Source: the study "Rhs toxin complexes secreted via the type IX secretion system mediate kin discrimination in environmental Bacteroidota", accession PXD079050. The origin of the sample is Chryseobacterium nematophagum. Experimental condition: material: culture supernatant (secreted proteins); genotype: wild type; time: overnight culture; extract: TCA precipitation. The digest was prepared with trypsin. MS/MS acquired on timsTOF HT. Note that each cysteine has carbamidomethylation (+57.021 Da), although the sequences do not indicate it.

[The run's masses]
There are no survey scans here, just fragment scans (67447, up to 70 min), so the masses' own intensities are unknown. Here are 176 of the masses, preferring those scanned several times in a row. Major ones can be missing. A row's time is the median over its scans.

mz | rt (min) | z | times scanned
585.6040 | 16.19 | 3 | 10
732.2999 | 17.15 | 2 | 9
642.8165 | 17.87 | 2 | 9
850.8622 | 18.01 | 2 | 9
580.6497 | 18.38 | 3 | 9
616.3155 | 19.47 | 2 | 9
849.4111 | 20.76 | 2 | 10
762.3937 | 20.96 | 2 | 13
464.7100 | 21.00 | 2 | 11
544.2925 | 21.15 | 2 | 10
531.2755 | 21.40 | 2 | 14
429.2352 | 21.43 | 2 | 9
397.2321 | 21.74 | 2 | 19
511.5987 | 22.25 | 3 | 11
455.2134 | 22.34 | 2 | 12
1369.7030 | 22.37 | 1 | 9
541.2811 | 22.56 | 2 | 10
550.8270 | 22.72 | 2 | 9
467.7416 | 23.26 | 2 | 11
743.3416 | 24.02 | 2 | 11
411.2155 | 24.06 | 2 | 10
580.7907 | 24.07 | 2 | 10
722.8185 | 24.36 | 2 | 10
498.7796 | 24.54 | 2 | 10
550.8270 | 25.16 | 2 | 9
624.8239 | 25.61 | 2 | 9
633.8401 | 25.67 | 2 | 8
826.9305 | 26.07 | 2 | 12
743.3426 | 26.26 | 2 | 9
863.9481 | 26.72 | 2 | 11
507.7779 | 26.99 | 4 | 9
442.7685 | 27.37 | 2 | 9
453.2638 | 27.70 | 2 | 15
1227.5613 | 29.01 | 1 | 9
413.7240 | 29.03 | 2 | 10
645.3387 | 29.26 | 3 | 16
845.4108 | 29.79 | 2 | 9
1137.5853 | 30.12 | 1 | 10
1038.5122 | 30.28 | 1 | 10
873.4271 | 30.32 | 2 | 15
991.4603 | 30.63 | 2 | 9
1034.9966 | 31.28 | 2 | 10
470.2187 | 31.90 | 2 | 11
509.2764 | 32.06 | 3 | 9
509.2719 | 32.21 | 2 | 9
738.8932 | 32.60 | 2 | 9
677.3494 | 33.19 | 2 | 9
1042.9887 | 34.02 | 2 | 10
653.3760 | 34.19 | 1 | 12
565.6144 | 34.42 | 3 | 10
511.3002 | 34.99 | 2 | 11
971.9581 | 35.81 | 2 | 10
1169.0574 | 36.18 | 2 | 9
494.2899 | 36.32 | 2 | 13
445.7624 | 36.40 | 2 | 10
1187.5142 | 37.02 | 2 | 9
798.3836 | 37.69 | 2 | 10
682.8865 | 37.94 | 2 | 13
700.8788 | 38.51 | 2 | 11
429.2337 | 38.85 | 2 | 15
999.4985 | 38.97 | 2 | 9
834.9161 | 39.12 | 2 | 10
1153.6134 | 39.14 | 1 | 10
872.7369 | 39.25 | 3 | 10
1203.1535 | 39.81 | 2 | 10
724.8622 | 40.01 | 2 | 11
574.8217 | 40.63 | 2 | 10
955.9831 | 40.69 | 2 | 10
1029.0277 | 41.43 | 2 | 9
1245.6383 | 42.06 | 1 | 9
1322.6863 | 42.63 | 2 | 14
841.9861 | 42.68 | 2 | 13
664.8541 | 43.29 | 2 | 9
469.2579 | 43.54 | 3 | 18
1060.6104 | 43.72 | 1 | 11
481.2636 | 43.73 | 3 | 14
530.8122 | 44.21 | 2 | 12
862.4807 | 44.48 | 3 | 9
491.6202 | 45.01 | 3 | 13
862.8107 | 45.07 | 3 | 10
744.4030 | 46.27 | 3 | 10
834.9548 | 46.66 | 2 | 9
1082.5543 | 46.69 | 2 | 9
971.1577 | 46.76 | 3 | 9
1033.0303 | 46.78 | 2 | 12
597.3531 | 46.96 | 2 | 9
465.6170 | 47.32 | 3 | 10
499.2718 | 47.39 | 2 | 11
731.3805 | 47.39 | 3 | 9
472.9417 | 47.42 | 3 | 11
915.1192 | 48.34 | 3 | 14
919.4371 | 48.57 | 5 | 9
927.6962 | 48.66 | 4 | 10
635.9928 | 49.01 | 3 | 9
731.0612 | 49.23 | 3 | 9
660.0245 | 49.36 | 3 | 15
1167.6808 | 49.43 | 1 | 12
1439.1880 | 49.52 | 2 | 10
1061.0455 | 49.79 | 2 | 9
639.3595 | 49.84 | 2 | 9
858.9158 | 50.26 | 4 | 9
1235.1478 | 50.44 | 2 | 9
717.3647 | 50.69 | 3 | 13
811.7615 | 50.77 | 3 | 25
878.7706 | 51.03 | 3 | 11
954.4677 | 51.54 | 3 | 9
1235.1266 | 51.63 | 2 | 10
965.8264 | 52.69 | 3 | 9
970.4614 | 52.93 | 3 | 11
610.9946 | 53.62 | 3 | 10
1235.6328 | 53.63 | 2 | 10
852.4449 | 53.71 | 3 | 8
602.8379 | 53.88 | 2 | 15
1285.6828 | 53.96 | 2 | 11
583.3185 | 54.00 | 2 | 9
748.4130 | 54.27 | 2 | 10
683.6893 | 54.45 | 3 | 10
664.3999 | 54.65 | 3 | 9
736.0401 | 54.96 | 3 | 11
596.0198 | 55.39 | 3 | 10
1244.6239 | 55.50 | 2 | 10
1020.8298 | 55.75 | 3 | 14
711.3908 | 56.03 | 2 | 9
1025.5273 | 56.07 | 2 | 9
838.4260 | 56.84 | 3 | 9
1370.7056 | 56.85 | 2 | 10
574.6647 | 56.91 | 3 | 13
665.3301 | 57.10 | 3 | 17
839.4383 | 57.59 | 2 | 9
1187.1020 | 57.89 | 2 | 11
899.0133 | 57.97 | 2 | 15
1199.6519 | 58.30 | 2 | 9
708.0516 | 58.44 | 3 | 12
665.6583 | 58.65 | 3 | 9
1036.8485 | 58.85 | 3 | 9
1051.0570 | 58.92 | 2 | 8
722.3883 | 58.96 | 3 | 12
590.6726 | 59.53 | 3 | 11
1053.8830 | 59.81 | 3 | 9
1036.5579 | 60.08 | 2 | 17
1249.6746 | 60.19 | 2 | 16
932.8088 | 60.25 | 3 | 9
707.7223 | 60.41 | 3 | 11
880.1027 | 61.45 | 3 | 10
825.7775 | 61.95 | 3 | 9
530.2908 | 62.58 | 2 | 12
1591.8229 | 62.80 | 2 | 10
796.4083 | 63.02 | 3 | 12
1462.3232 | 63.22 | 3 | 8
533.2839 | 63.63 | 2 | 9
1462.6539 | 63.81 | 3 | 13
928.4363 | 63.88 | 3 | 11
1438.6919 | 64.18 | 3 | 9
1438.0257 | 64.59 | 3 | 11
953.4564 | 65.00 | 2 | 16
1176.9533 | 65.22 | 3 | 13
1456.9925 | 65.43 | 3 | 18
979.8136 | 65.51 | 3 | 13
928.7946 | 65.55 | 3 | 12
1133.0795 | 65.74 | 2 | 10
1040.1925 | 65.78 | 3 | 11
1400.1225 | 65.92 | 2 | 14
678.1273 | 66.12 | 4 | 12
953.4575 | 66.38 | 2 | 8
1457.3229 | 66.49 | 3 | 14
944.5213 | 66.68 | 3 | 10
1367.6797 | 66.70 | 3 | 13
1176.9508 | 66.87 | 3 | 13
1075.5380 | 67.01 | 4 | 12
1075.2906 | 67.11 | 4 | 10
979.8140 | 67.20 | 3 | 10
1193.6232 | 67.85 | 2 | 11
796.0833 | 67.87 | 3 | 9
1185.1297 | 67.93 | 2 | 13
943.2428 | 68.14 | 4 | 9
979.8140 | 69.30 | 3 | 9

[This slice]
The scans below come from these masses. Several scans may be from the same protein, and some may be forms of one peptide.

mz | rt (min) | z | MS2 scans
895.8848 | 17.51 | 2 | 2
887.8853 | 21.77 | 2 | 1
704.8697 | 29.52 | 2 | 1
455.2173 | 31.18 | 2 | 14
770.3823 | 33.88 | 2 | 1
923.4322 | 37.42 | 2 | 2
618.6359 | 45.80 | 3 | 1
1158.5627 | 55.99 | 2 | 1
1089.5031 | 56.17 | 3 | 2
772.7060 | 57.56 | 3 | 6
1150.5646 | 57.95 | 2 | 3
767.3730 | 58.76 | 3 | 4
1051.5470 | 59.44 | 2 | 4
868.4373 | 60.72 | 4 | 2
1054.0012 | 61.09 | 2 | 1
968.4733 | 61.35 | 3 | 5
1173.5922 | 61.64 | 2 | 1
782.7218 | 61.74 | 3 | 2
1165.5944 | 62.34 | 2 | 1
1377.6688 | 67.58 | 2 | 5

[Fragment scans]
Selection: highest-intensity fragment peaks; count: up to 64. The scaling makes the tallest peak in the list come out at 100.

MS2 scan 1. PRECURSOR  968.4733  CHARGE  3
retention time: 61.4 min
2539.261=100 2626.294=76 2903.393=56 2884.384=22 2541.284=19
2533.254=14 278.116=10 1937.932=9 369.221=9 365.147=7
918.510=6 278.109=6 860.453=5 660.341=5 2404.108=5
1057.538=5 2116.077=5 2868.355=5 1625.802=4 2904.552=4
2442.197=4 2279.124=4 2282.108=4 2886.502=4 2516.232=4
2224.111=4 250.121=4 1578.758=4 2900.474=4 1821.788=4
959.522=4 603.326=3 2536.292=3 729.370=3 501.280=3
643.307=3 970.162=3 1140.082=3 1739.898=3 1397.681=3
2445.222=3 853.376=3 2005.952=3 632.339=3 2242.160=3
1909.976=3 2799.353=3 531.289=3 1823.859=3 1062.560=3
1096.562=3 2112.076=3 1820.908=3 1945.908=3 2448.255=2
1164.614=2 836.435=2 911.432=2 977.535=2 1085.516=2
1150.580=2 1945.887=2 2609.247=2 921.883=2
Proposed peptide: NYSPYYN[+0.9840]TIDDLKDQIVDLTVGNNK
Conf.: low
Runners-up: NYSPYYNTIDDLKDQ[+0.9840]IVDLTVGNNK (low)
Too few site-determining ions to place the modification firmly.
Ion assignments (top candidate): {"2539.261": "y22", "2626.294": "y23", "2903.393": "precursor", "278.116": "b2", "365.147": "b3", "860.453": "y8", "2116.077": "y19", "2442.197": "y21", "2279.124": "y20", "250.121": "a2", "959.522": "y9", "1140.082": "y20 2+", "632.339": "y6", "531.289": "y5", "836.435": "y15 2+", "2609.247": "y23-NH3"}

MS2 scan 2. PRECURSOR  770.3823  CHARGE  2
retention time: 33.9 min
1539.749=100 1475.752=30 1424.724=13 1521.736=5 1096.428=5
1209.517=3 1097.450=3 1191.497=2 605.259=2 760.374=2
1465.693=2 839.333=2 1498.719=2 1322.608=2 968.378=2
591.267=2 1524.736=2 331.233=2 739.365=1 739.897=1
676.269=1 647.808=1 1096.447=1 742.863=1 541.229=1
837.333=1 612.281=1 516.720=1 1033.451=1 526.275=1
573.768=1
Proposed peptide: DM[+15.9949]RQEYEQLIAK
Conf.: very high
Ion assignments: {"1539.749": "precursor", "1424.724": "y11", "1096.428": "b8", "1209.517": "b9", "1191.497": "b9-H2O", "605.259": "b9 2+", "839.333": "b6", "1322.608": "b10", "968.378": "b7", "331.233": "y3", "676.269": "b5"}

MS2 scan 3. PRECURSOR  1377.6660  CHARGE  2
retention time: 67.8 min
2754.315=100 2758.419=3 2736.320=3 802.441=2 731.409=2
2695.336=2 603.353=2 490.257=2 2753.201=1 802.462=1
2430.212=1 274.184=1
Proposed peptide: YCGQLQM[+15.9949]IQEQISNLEAQITDVR isolated at M+1
Conf.: low
Runners-up: YCGQLQ[+0.9840]M[+15.9949]IQEQISNLEAQITDVR (very low); YCGQLQM[+15.9949]IQ[+0.9840]EQISNLEAQITDVR (very low); YCGQ[+0.9840]LQM[+15.9949]IQEQISNLEAQITDVR (very low)
Ion assignments (top candidate): {"802.441": "y7", "731.409": "y6", "603.353": "y5", "490.257": "y4", "2430.212": "y21", "274.184": "y2"}

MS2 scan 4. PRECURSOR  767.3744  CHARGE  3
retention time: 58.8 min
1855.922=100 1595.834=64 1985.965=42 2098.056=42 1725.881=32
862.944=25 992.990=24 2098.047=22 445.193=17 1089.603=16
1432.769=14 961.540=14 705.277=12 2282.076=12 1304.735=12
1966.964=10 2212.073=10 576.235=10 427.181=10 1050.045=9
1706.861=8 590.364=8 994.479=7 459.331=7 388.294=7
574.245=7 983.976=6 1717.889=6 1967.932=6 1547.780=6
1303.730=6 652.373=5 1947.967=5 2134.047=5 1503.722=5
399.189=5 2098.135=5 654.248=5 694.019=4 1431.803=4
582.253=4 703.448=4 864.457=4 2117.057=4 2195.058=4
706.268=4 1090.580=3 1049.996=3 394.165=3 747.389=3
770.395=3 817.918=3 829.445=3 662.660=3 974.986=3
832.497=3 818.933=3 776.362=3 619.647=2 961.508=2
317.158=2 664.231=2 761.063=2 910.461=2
Proposed peptide: SDLEMQ[+0.9840]YETLQEELMALKK
Conf.: very high
Ion assignments: {"1855.922": "y15", "1595.834": "y13", "862.944": "y14 2+", "992.990": "y16 2+", "2098.047": "y17", "445.193": "b4", "1089.603": "y9", "1432.769": "y12", "961.540": "y8", "705.277": "b6", "1966.964": "y16-H2O", "576.235": "b5", "427.181": "b4-H2O", "1706.861": "y14-H2O", "590.364": "y5", "459.331": "y4", "388.294": "y3", "983.976": "y16-H2O 2+", "1967.932": "y16-NH3", "1303.730": "y11", "652.373": "y11 2+", "703.448": "y6", "2195.058": "y18-H2O", "394.165": "internal YET", "832.497": "y7"}

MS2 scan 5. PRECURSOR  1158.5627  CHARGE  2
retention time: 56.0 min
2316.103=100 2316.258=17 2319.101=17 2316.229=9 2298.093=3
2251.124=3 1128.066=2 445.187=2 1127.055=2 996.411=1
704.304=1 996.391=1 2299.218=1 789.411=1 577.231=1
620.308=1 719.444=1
Proposed peptide: SDLEMQYETLQEELM[+15.9949]ALKK isolated at M+1
Conf.: low
Ion assignments: {"445.187": "b4", "704.304": "b6", "996.391": "b8", "719.444": "y6"}

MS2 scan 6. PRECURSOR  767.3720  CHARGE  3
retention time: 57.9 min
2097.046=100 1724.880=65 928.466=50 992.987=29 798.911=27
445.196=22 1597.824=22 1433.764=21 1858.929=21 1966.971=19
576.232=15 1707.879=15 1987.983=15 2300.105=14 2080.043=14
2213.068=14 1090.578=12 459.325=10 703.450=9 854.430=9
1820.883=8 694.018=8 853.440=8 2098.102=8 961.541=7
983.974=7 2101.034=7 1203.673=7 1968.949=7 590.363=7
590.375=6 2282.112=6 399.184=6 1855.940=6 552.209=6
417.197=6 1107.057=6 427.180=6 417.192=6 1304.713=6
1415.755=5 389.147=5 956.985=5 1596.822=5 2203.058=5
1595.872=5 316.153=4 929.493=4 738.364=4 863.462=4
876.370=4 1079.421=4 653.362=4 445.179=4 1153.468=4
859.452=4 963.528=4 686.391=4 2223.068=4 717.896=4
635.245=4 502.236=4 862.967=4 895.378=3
The same precursor as scan 4. A modification may sit on another residue here, which would move the fragments between the two sites. Recurring here: scan 4's b4, b5, y4, y5, y6, y8, y15 and y16 2+.
Proposed peptide: SDLEMQYETLQ[+0.9840]EELMALKK
Conf.: very high
Ion assignments: {"1724.880": "y14", "928.466": "y15 2+", "992.987": "y16 2+", "798.911": "y13 2+", "445.196": "b4", "1433.764": "y12", "1966.971": "y16-H2O", "576.232": "b5", "1707.879": "y14-NH3", "2300.105": "precursor", "2080.043": "y17-H2O", "2213.068": "y18", "1090.578": "y9", "459.325": "y4", "703.450": "y6", "854.430": "y14-NH3 2+", "961.541": "y8", "983.974": "y16-H2O 2+", "1203.673": "y10", "590.375": "y5", "1855.940": "y15", "417.197": "a4", "1107.057": "y18 2+", "427.180": "b4-H2O", "1304.713": "y11", "1415.755": "y12-H2O", "389.147": "internal EMQ", "1596.822": "y13", "316.153": "b3", "738.364": "y18 3+", "1079.421": "b9-H2O", "502.236": "internal LEMQ"}

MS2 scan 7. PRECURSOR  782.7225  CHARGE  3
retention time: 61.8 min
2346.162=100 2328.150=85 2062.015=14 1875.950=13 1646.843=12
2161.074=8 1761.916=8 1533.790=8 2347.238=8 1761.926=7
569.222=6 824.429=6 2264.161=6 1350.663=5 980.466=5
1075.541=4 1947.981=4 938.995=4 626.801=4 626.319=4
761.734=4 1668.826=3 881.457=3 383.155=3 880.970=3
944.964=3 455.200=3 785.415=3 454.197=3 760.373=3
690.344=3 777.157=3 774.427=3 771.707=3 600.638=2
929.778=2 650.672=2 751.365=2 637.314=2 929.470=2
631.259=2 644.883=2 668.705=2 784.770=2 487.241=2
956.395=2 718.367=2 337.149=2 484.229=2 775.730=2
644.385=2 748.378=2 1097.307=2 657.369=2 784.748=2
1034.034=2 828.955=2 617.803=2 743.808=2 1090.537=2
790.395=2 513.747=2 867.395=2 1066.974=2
Proposed peptide: QGVDADINGLRQ[+0.9840]VLDNLTM[+15.9949]EK
Conf.: low
Runners-up: QGVDADIN[+0.9840]GLRQVLDNLTM[+15.9949]EK (very low); QGVDADINGLRQVLDN[+0.9840]LTM[+15.9949]EK (very low)
Too few site-determining ions to place the modification firmly.
Ion assignments (top candidate): {"2346.162": "precursor", "2062.015": "y18", "1875.950": "y16", "2161.074": "y19", "1533.790": "y13", "569.222": "b6-NH3", "824.429": "y14 2+", "1350.663": "b13-NH3", "383.155": "b4-NH3", "880.970": "y15 2+", "454.197": "b5-NH3", "751.365": "y6", "637.314": "y5", "929.470": "y16-H2O 2+"}

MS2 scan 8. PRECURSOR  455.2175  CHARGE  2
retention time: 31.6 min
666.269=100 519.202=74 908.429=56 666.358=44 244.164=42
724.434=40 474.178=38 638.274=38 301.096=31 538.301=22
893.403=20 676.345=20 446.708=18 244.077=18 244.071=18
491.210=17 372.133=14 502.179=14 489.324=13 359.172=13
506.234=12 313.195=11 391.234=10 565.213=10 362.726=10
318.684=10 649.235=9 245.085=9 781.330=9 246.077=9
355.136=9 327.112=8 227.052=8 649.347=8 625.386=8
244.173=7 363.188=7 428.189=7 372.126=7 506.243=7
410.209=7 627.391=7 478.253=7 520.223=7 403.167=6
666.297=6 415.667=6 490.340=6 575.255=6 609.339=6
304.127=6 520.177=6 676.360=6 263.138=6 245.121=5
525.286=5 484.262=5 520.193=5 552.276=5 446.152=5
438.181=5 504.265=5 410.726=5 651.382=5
Proposed peptide: unidentified

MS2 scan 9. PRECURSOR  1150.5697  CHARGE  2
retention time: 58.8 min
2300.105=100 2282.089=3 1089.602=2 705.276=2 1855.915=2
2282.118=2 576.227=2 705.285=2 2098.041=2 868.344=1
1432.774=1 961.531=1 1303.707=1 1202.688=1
Same neutral mass as scan 4, at another charge and at about the same time. The peaks in common include scan 4's b5, b6, y8, y9, y11, y12, y15 and y17.
Proposed peptide: SDLEMQ[+0.9840]YETLQEELMALKK
Conf.: high
Ion assignments: {"2300.105": "precursor", "1089.602": "y9", "705.276": "b6", "1855.915": "y15", "576.227": "b5", "2098.041": "y17", "868.344": "b7", "1432.774": "y12", "961.531": "y8", "1303.707": "y11", "1202.688": "y10"}

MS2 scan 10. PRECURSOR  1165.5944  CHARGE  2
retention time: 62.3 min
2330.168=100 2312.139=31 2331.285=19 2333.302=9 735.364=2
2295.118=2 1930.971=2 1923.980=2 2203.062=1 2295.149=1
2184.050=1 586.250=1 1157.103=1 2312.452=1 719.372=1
Proposed peptide: QGVDADIN[+0.9840]GLRQVLDNLTMEK
Conf.: very low
Runners-up: QGVDADINGLRQ[+0.9840]VLDNLTMEK (very low)
Too few site-determining ions to place the modification firmly.
Ion assignments (top candidate): {"2330.168": "precursor", "735.364": "y6", "1930.971": "y17", "1923.980": "b18", "2184.050": "b20", "586.250": "b6"}

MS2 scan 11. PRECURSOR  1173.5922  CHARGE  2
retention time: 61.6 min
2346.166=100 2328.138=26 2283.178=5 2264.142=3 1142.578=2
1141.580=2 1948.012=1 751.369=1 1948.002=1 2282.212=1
Proposed peptide: QGVDADINGLRQVLDNLTM[+15.9949]EK isolated at M+1
Conf.: low
Runners-up: QGVDADIN[+0.9840]GLRQVLDNLTM[+15.9949]EK (very low)
Ion assignments (top candidate): {"751.369": "y6"}

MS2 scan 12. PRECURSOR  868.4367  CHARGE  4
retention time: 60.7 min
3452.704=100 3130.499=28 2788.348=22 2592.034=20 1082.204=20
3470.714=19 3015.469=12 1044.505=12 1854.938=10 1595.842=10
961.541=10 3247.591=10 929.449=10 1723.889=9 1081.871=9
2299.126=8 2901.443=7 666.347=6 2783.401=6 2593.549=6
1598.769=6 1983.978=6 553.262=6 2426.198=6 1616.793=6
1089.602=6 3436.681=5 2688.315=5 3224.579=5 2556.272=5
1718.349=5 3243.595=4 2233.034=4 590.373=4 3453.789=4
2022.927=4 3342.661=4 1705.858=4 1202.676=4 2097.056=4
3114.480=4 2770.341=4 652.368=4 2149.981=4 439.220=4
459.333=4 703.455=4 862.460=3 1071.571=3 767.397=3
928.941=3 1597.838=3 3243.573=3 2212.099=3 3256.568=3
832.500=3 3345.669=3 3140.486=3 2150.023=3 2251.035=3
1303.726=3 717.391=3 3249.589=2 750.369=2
Compared with scan 9, the neutral mass is about 1170.59 Da heavier. Recurring here: that scan's y8, y9, y10 and y11.
Proposed peptide: QVLDNLTMEKSDLEMQYETLQEELMALKK
Conf.: very high
Ion assignments: {"3130.499": "y26", "2788.348": "y23", "1082.204": "y27 3+ isotope", "3470.714": "precursor", "3015.469": "y25", "1044.505": "b9", "1854.938": "y15", "1595.842": "y13", "961.541": "y8", "929.449": "b16-H2O 2+", "1723.889": "y14", "1081.871": "y27 3+", "2299.126": "y19", "2901.443": "y24", "666.347": "b6-NH3", "1598.769": "b27 2+", "1983.978": "y16", "553.262": "b5-NH3", "1616.793": "b14", "1089.602": "y9", "2556.272": "y21", "590.373": "y5", "3342.661": "y28", "1202.676": "y10", "2097.056": "y17", "2770.341": "y23-H2O", "652.368": "y11 2+", "2149.981": "b18-H2O", "439.220": "b4-NH3", "459.333": "y4", "703.455": "y6", "862.460": "y14 2+", "767.397": "b7-NH3", "3243.573": "y27", "2212.099": "y18", "832.500": "y7", "2251.035": "b19-H2O", "1303.726": "y11"}

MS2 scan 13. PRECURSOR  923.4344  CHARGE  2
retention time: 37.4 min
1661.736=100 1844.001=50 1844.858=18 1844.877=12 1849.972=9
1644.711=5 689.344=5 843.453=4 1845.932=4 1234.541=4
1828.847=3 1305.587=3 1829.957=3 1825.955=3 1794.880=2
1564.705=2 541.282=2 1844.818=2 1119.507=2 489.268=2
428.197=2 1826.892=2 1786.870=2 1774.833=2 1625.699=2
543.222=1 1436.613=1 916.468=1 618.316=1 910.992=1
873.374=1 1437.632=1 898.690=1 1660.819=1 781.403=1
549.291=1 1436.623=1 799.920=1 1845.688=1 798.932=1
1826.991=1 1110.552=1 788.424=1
Proposed peptide: AIPQMADSDEVAENIDK
Conf.: very high
Ion assignments: {"1661.736": "y15", "1644.711": "y15-NH3", "689.344": "y6", "1234.541": "y11", "1305.587": "y12", "1564.705": "y14", "541.282": "b5", "1119.507": "y10", "489.268": "y4", "428.197": "internal PQMA", "1774.833": "y16", "543.222": "internal PQMAD", "618.316": "y5", "1437.632": "y13 isotope", "1436.623": "y13", "788.424": "y7"}

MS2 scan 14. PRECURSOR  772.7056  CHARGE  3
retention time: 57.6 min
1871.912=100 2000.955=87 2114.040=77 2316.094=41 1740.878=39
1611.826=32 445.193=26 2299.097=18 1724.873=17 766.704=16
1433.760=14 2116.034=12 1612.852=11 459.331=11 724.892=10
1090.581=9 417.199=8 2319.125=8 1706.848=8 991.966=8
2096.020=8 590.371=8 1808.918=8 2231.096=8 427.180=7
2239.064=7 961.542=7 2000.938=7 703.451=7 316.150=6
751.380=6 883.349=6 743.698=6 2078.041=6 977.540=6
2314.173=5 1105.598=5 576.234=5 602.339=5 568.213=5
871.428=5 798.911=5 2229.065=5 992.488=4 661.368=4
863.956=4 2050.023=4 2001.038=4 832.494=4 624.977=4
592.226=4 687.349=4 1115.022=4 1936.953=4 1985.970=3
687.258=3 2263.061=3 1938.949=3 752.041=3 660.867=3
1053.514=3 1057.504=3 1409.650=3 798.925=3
Relative to scan 9, this peptide measures about 15.97 Da heavier. Recurring here: that scan's y8. Moved by the same mass: that scan's y15 to 1871.912, y17 to 2114.040.
Proposed peptide: SDLEM[+15.9949]QYETLQ[+0.9840]EELMALKK
Conf.: very high
Ion assignments: {"1871.912": "y15", "2000.955": "y16", "2114.040": "y17", "2316.094": "precursor", "445.193": "b4", "1724.873": "y14", "766.704": "precursor-H2O 3+", "1433.760": "y12", "459.331": "y4", "1090.581": "y9", "417.199": "a4", "1706.848": "y14-H2O", "991.966": "y16-H2O 2+", "2096.020": "y17-H2O", "590.371": "y5", "427.180": "b4-H2O", "961.542": "y8", "703.451": "y6", "316.150": "b3", "883.349": "b7", "743.698": "y18 3+", "602.339": "y10 2+", "798.911": "y13 2+", "2229.065": "y18", "832.494": "y7", "592.226": "b5", "1115.022": "y18 2+", "1936.953": "y16-CH4SO"}

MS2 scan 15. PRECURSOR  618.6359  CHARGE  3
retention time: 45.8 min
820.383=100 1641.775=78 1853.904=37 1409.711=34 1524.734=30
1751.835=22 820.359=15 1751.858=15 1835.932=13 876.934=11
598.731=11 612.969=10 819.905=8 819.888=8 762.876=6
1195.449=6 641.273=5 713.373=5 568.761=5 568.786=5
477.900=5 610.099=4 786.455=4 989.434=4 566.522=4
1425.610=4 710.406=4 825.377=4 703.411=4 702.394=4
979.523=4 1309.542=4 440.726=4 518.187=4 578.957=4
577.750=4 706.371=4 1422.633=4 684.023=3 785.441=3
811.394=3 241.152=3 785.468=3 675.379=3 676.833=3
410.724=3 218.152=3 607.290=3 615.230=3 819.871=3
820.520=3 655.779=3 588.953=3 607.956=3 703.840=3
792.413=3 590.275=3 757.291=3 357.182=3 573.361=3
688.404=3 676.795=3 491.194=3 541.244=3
Proposed peptide: TLN[+0.9840]DMRQEYEQ[+0.9840]LIAK
Conf.: very high
Ion assignments: {"820.383": "y13 2+", "1853.904": "precursor", "1409.711": "y11", "1524.734": "y12", "876.934": "y14 2+", "612.969": "precursor-NH3 3+", "762.876": "y12 2+", "641.273": "b10 2+", "989.434": "b8", "702.394": "y6", "218.152": "y2", "573.361": "y5"}

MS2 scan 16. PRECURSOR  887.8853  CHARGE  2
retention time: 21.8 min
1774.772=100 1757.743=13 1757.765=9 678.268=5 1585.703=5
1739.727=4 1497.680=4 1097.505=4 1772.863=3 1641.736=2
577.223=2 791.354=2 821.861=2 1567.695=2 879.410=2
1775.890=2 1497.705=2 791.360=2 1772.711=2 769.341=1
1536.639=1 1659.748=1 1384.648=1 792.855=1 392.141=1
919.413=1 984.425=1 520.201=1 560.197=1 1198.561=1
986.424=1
Proposed peptide: NHKEEMSQLTGQNSGD
Conf.: very high
Ion assignments: {"1774.772": "precursor", "678.268": "y7", "1497.680": "b13", "1097.505": "b9", "1641.736": "b15", "577.223": "y6", "791.354": "y8", "821.861": "y15-H2O 2+", "1567.695": "b14-NH3", "792.855": "b14 2+", "392.141": "y4", "919.413": "y9", "984.425": "b8", "520.201": "y5", "560.197": "y6-NH3", "1198.561": "b10"}

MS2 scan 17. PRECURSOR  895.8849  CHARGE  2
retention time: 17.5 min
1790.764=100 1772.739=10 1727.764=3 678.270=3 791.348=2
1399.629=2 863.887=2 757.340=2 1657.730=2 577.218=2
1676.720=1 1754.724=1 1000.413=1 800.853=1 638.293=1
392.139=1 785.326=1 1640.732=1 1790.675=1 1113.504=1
Compared with scan 16, this peptide measures about 16.00 Da heavier. The peaks in common include that scan's y4, y6, y7 and y8. Moved by the same mass, divided by the ion's charge: that scan's b8 to 1000.413, b9 to 1113.504, b14 2+ to 800.853, b15 to 1657.730.
Proposed peptide: NHKEEM[+15.9949]SQLTGQNSGD
Conf.: high
Ion assignments: {"1790.764": "precursor", "678.270": "y7", "791.348": "y8", "1399.629": "b12", "863.887": "precursor-CH4SO 2+", "757.340": "b13 2+", "1657.730": "b15", "577.218": "y6", "1676.720": "y15", "1000.413": "b8", "800.853": "b14 2+", "638.293": "b5", "392.139": "y4", "785.326": "b6", "1113.504": "b9"}

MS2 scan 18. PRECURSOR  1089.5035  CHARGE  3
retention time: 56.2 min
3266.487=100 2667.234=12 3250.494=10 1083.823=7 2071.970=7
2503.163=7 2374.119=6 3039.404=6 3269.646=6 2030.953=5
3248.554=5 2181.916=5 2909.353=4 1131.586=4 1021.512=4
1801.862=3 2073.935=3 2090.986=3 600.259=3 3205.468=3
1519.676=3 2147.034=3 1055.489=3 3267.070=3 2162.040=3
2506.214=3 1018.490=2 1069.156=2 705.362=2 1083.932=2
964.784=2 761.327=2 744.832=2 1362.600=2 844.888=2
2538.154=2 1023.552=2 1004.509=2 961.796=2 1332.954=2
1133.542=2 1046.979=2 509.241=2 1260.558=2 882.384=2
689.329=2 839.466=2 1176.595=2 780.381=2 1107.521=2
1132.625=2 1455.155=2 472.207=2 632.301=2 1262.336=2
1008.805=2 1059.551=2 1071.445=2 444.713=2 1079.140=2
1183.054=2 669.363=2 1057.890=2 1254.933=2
Proposed peptide: DIENQYETQITQ[+0.9840]IEHEVSSSGQEVQSSAK isolated at M+1
Conf.: very low
Runners-up: DIENQ[+0.9840]YETQ[+0.9840]ITQIEHEVSSSGQEVQSSAK (very low); DIENQYETQ[+0.9840]ITQ[+0.9840]IEHEVSSSGQEVQSSAK (very low)
Ion assignments (top candidate): {"2071.970": "b17", "2503.163": "y23", "2374.119": "y22", "1801.862": "y17", "600.259": "b5", "844.888": "y16 2+", "780.381": "y15 2+", "1107.521": "y11", "472.207": "b4"}

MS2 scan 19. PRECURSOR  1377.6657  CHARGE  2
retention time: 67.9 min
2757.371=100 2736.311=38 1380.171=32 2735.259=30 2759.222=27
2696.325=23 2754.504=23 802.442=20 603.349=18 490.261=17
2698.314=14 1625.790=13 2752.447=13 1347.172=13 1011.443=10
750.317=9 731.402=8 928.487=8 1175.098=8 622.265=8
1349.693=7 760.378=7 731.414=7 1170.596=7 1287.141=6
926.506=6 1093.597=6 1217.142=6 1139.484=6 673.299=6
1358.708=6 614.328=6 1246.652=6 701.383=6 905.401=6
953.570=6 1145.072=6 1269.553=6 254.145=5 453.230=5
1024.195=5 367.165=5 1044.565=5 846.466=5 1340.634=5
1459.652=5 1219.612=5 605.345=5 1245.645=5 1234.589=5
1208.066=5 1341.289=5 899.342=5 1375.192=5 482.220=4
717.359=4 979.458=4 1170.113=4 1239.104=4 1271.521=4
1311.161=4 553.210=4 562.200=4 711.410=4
Proposed peptide: YCGQLQM[+15.9949]IQ[+0.9840]EQISNLEAQITDVR
Conf.: low
Runners-up: YCGQLQM[+15.9949]IQEQISNLEAQITDVR isolated at M+1 (very low); YCGQLQ[+0.9840]M[+15.9949]IQEQISNLEAQITDVR (very low)
Ion assignments (top candidate): {"802.442": "y7", "603.349": "y5", "490.261": "y4", "750.317": "b6", "731.402": "y6", "622.265": "b5", "1139.484": "b9", "1358.708": "y12", "614.328": "y11-H2O 2+", "1246.652": "y11 isotope", "1044.565": "y9", "1245.645": "y11"}

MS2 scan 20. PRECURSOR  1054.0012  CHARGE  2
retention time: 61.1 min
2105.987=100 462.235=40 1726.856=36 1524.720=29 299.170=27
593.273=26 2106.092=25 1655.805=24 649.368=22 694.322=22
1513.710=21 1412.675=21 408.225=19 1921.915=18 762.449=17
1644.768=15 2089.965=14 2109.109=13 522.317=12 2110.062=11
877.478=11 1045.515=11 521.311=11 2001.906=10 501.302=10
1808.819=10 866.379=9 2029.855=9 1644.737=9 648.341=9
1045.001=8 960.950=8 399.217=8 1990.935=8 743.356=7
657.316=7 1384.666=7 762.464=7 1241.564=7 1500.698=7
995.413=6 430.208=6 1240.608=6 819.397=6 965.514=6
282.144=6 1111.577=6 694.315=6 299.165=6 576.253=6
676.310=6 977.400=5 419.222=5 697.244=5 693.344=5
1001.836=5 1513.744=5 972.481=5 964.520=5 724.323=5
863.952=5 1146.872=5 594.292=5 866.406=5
Proposed peptide: no peptide assigned
Some peaks fit a peptide that may have been co-isolated: NALYMTGDEFSDLGALFNK, charge 2, m/z 1053.50; its peaks: b3 299.170, y3 408.225, b4 462.235, y4 521.311, b5 593.273, y6 649.368, b6 694.322, y7 762.449, y8 877.478, b9 995.413, y10 1111.577, y13 1412.675, y14 1513.710, y15 1644.768

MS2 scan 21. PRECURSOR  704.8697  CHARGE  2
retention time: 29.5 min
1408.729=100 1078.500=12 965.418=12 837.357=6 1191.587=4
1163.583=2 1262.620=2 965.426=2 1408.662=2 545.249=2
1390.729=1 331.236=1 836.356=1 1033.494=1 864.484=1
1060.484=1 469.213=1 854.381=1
Compared with scan 2, this peptide measures about 131.03 Da lighter. The peaks in common include scan 2's y3. Moved by the same mass: scan 2's b5 to 545.249 (b4 here), b7 to 837.357 (b6 here), b8 to 965.418 (b7 here), b9 to 1078.500 (b8 here), b10 to 1191.587 (b9 here).
Proposed peptide: MRQEYEQLIAK
Conf.: very high
Ion assignments: {"1408.729": "precursor", "1078.500": "b8", "965.418": "b7", "837.357": "b6", "1191.587": "b9", "1163.583": "a9", "1262.620": "b10", "545.249": "b4", "331.236": "y3", "864.484": "y7", "1060.484": "b8-H2O"}

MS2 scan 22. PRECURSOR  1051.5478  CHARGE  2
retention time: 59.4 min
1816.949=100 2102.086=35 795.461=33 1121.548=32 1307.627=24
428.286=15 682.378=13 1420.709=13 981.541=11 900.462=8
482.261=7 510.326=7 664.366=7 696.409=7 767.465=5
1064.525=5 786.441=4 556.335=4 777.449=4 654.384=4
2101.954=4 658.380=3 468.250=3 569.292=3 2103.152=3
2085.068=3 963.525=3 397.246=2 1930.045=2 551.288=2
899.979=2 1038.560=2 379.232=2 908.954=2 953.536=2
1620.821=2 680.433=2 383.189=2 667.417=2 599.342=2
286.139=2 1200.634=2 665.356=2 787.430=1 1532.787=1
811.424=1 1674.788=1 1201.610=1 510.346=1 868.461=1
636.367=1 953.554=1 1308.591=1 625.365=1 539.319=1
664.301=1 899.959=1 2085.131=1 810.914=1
Proposed peptide: DGIPVSLIWGYDQTQPIAK isolated at M+1
Conf.: high
Ion assignments: {"795.461": "b8", "428.286": "y4", "682.378": "b7", "981.541": "b9", "900.462": "y8", "482.261": "b5", "510.326": "internal PVSLI", "664.366": "b7-H2O", "696.409": "internal PVSLIW", "767.465": "a8", "556.335": "y5", "777.449": "b8-H2O", "654.384": "a7", "569.292": "b6", "963.525": "b9-H2O", "397.246": "internal IPVS", "551.288": "b6-H2O", "899.979": "y16-NH3 2+", "1038.560": "b10", "383.189": "b4", "286.139": "b3", "1532.787": "y13", "1201.610": "b11", "539.319": "y5-NH3"}

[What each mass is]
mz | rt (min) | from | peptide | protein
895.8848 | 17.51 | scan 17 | NHKEEM[+15.9949]SQLTGQNSGD | KRT9 of Homo sapiens (or a close relative), a contaminant
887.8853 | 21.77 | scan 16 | NHKEEMSQLTGQNSGD | KRT9 of Homo sapiens (or a close relative), a contaminant
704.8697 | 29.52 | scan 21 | MRQEYEQLIAK | KRT9 of Homo sapiens (or a close relative), a contaminant
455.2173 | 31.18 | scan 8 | unknown | -
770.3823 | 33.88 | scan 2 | DM[+15.9949]RQEYEQLIAK | KRT9 of Homo sapiens (or a close relative), a contaminant
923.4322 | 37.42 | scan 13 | AIPQMADSDEVAENIDK | Hydroxymethylglutaryl-CoA lyase (A0A3M7LDQ4)
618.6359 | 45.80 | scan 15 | TLN[+0.9840]DMRQEYEQ[+0.9840]LIAK | KRT9 of Homo sapiens (or a close relative), a contaminant
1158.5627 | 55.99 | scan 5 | SDLEMQYETLQEELM[+15.9949]ALKK isolated at M+1 (uncertain) | KRT9 of Homo sapiens (or a close relative), a contaminant, if the peptide is right
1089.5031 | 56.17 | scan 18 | DIENQYETQITQ[+0.9840]IEHEVSSSGQEVQSSAK isolated at M+1 (only a guess) | KRT9 of Homo sapiens (or a close relative), a contaminant, if the peptide is right
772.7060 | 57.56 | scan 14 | SDLEM[+15.9949]QYETLQ[+0.9840]EELMALKK | KRT9 of Homo sapiens (or a close relative), a contaminant
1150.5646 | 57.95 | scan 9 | SDLEMQ[+0.9840]YETLQEELMALKK | KRT9 of Homo sapiens (or a close relative), a contaminant
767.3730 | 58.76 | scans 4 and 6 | SDLEMQ[+0.9840]YETLQEELMALKK | KRT9 of Homo sapiens (or a close relative), a contaminant
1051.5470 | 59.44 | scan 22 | DGIPVSLIWGYDQTQPIAK isolated at M+1 | RHS repeat protein (A0A3M7L862)
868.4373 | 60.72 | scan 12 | QVLDNLTMEKSDLEMQYETLQEELMALKK | KRT9 of Homo sapiens (or a close relative), a contaminant
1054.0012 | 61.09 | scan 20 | unknown | -
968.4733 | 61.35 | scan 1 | NYSPYYN[+0.9840]TIDDLKDQIVDLTVGNNK (site uncertain) | KRT9 of Homo sapiens (or a close relative), a contaminant
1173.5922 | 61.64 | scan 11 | QGVDADINGLRQVLDNLTM[+15.9949]EK isolated at M+1 (only a guess) | KRT9 of Homo sapiens (or a close relative), a contaminant, if the peptide is right
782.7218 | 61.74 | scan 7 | QGVDADINGLRQ[+0.9840]VLDNLTM[+15.9949]EK (uncertain) | KRT9 of Homo sapiens (or a close relative), a contaminant, if the peptide is right
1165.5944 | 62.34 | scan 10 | QGVDADIN[+0.9840]GLRQVLDNLTMEK (only a guess) | KRT9 of Homo sapiens (or a close relative), a contaminant, if the peptide is right
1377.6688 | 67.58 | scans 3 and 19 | YCGQLQM[+15.9949]IQEQISNLEAQITDVR isolated at M+1 (uncertain) | KRT9 of Homo sapiens (or a close relative), a contaminant, if the peptide is right

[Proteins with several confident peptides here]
- Scans 1, 2, 4, 6, 9, 12, 14, 15, 16, 17, 19 and 21: 8 peptides of Keratin, type I cytoskeletal 9 (KRT9, P35527, Homo sapiens), a common contaminant. These scans cover residues 200-224, 262-306, 322-336 and 405-427 of its 623 residues. Scans 3, 5, 7, 10, 11 and 18 may belong here too.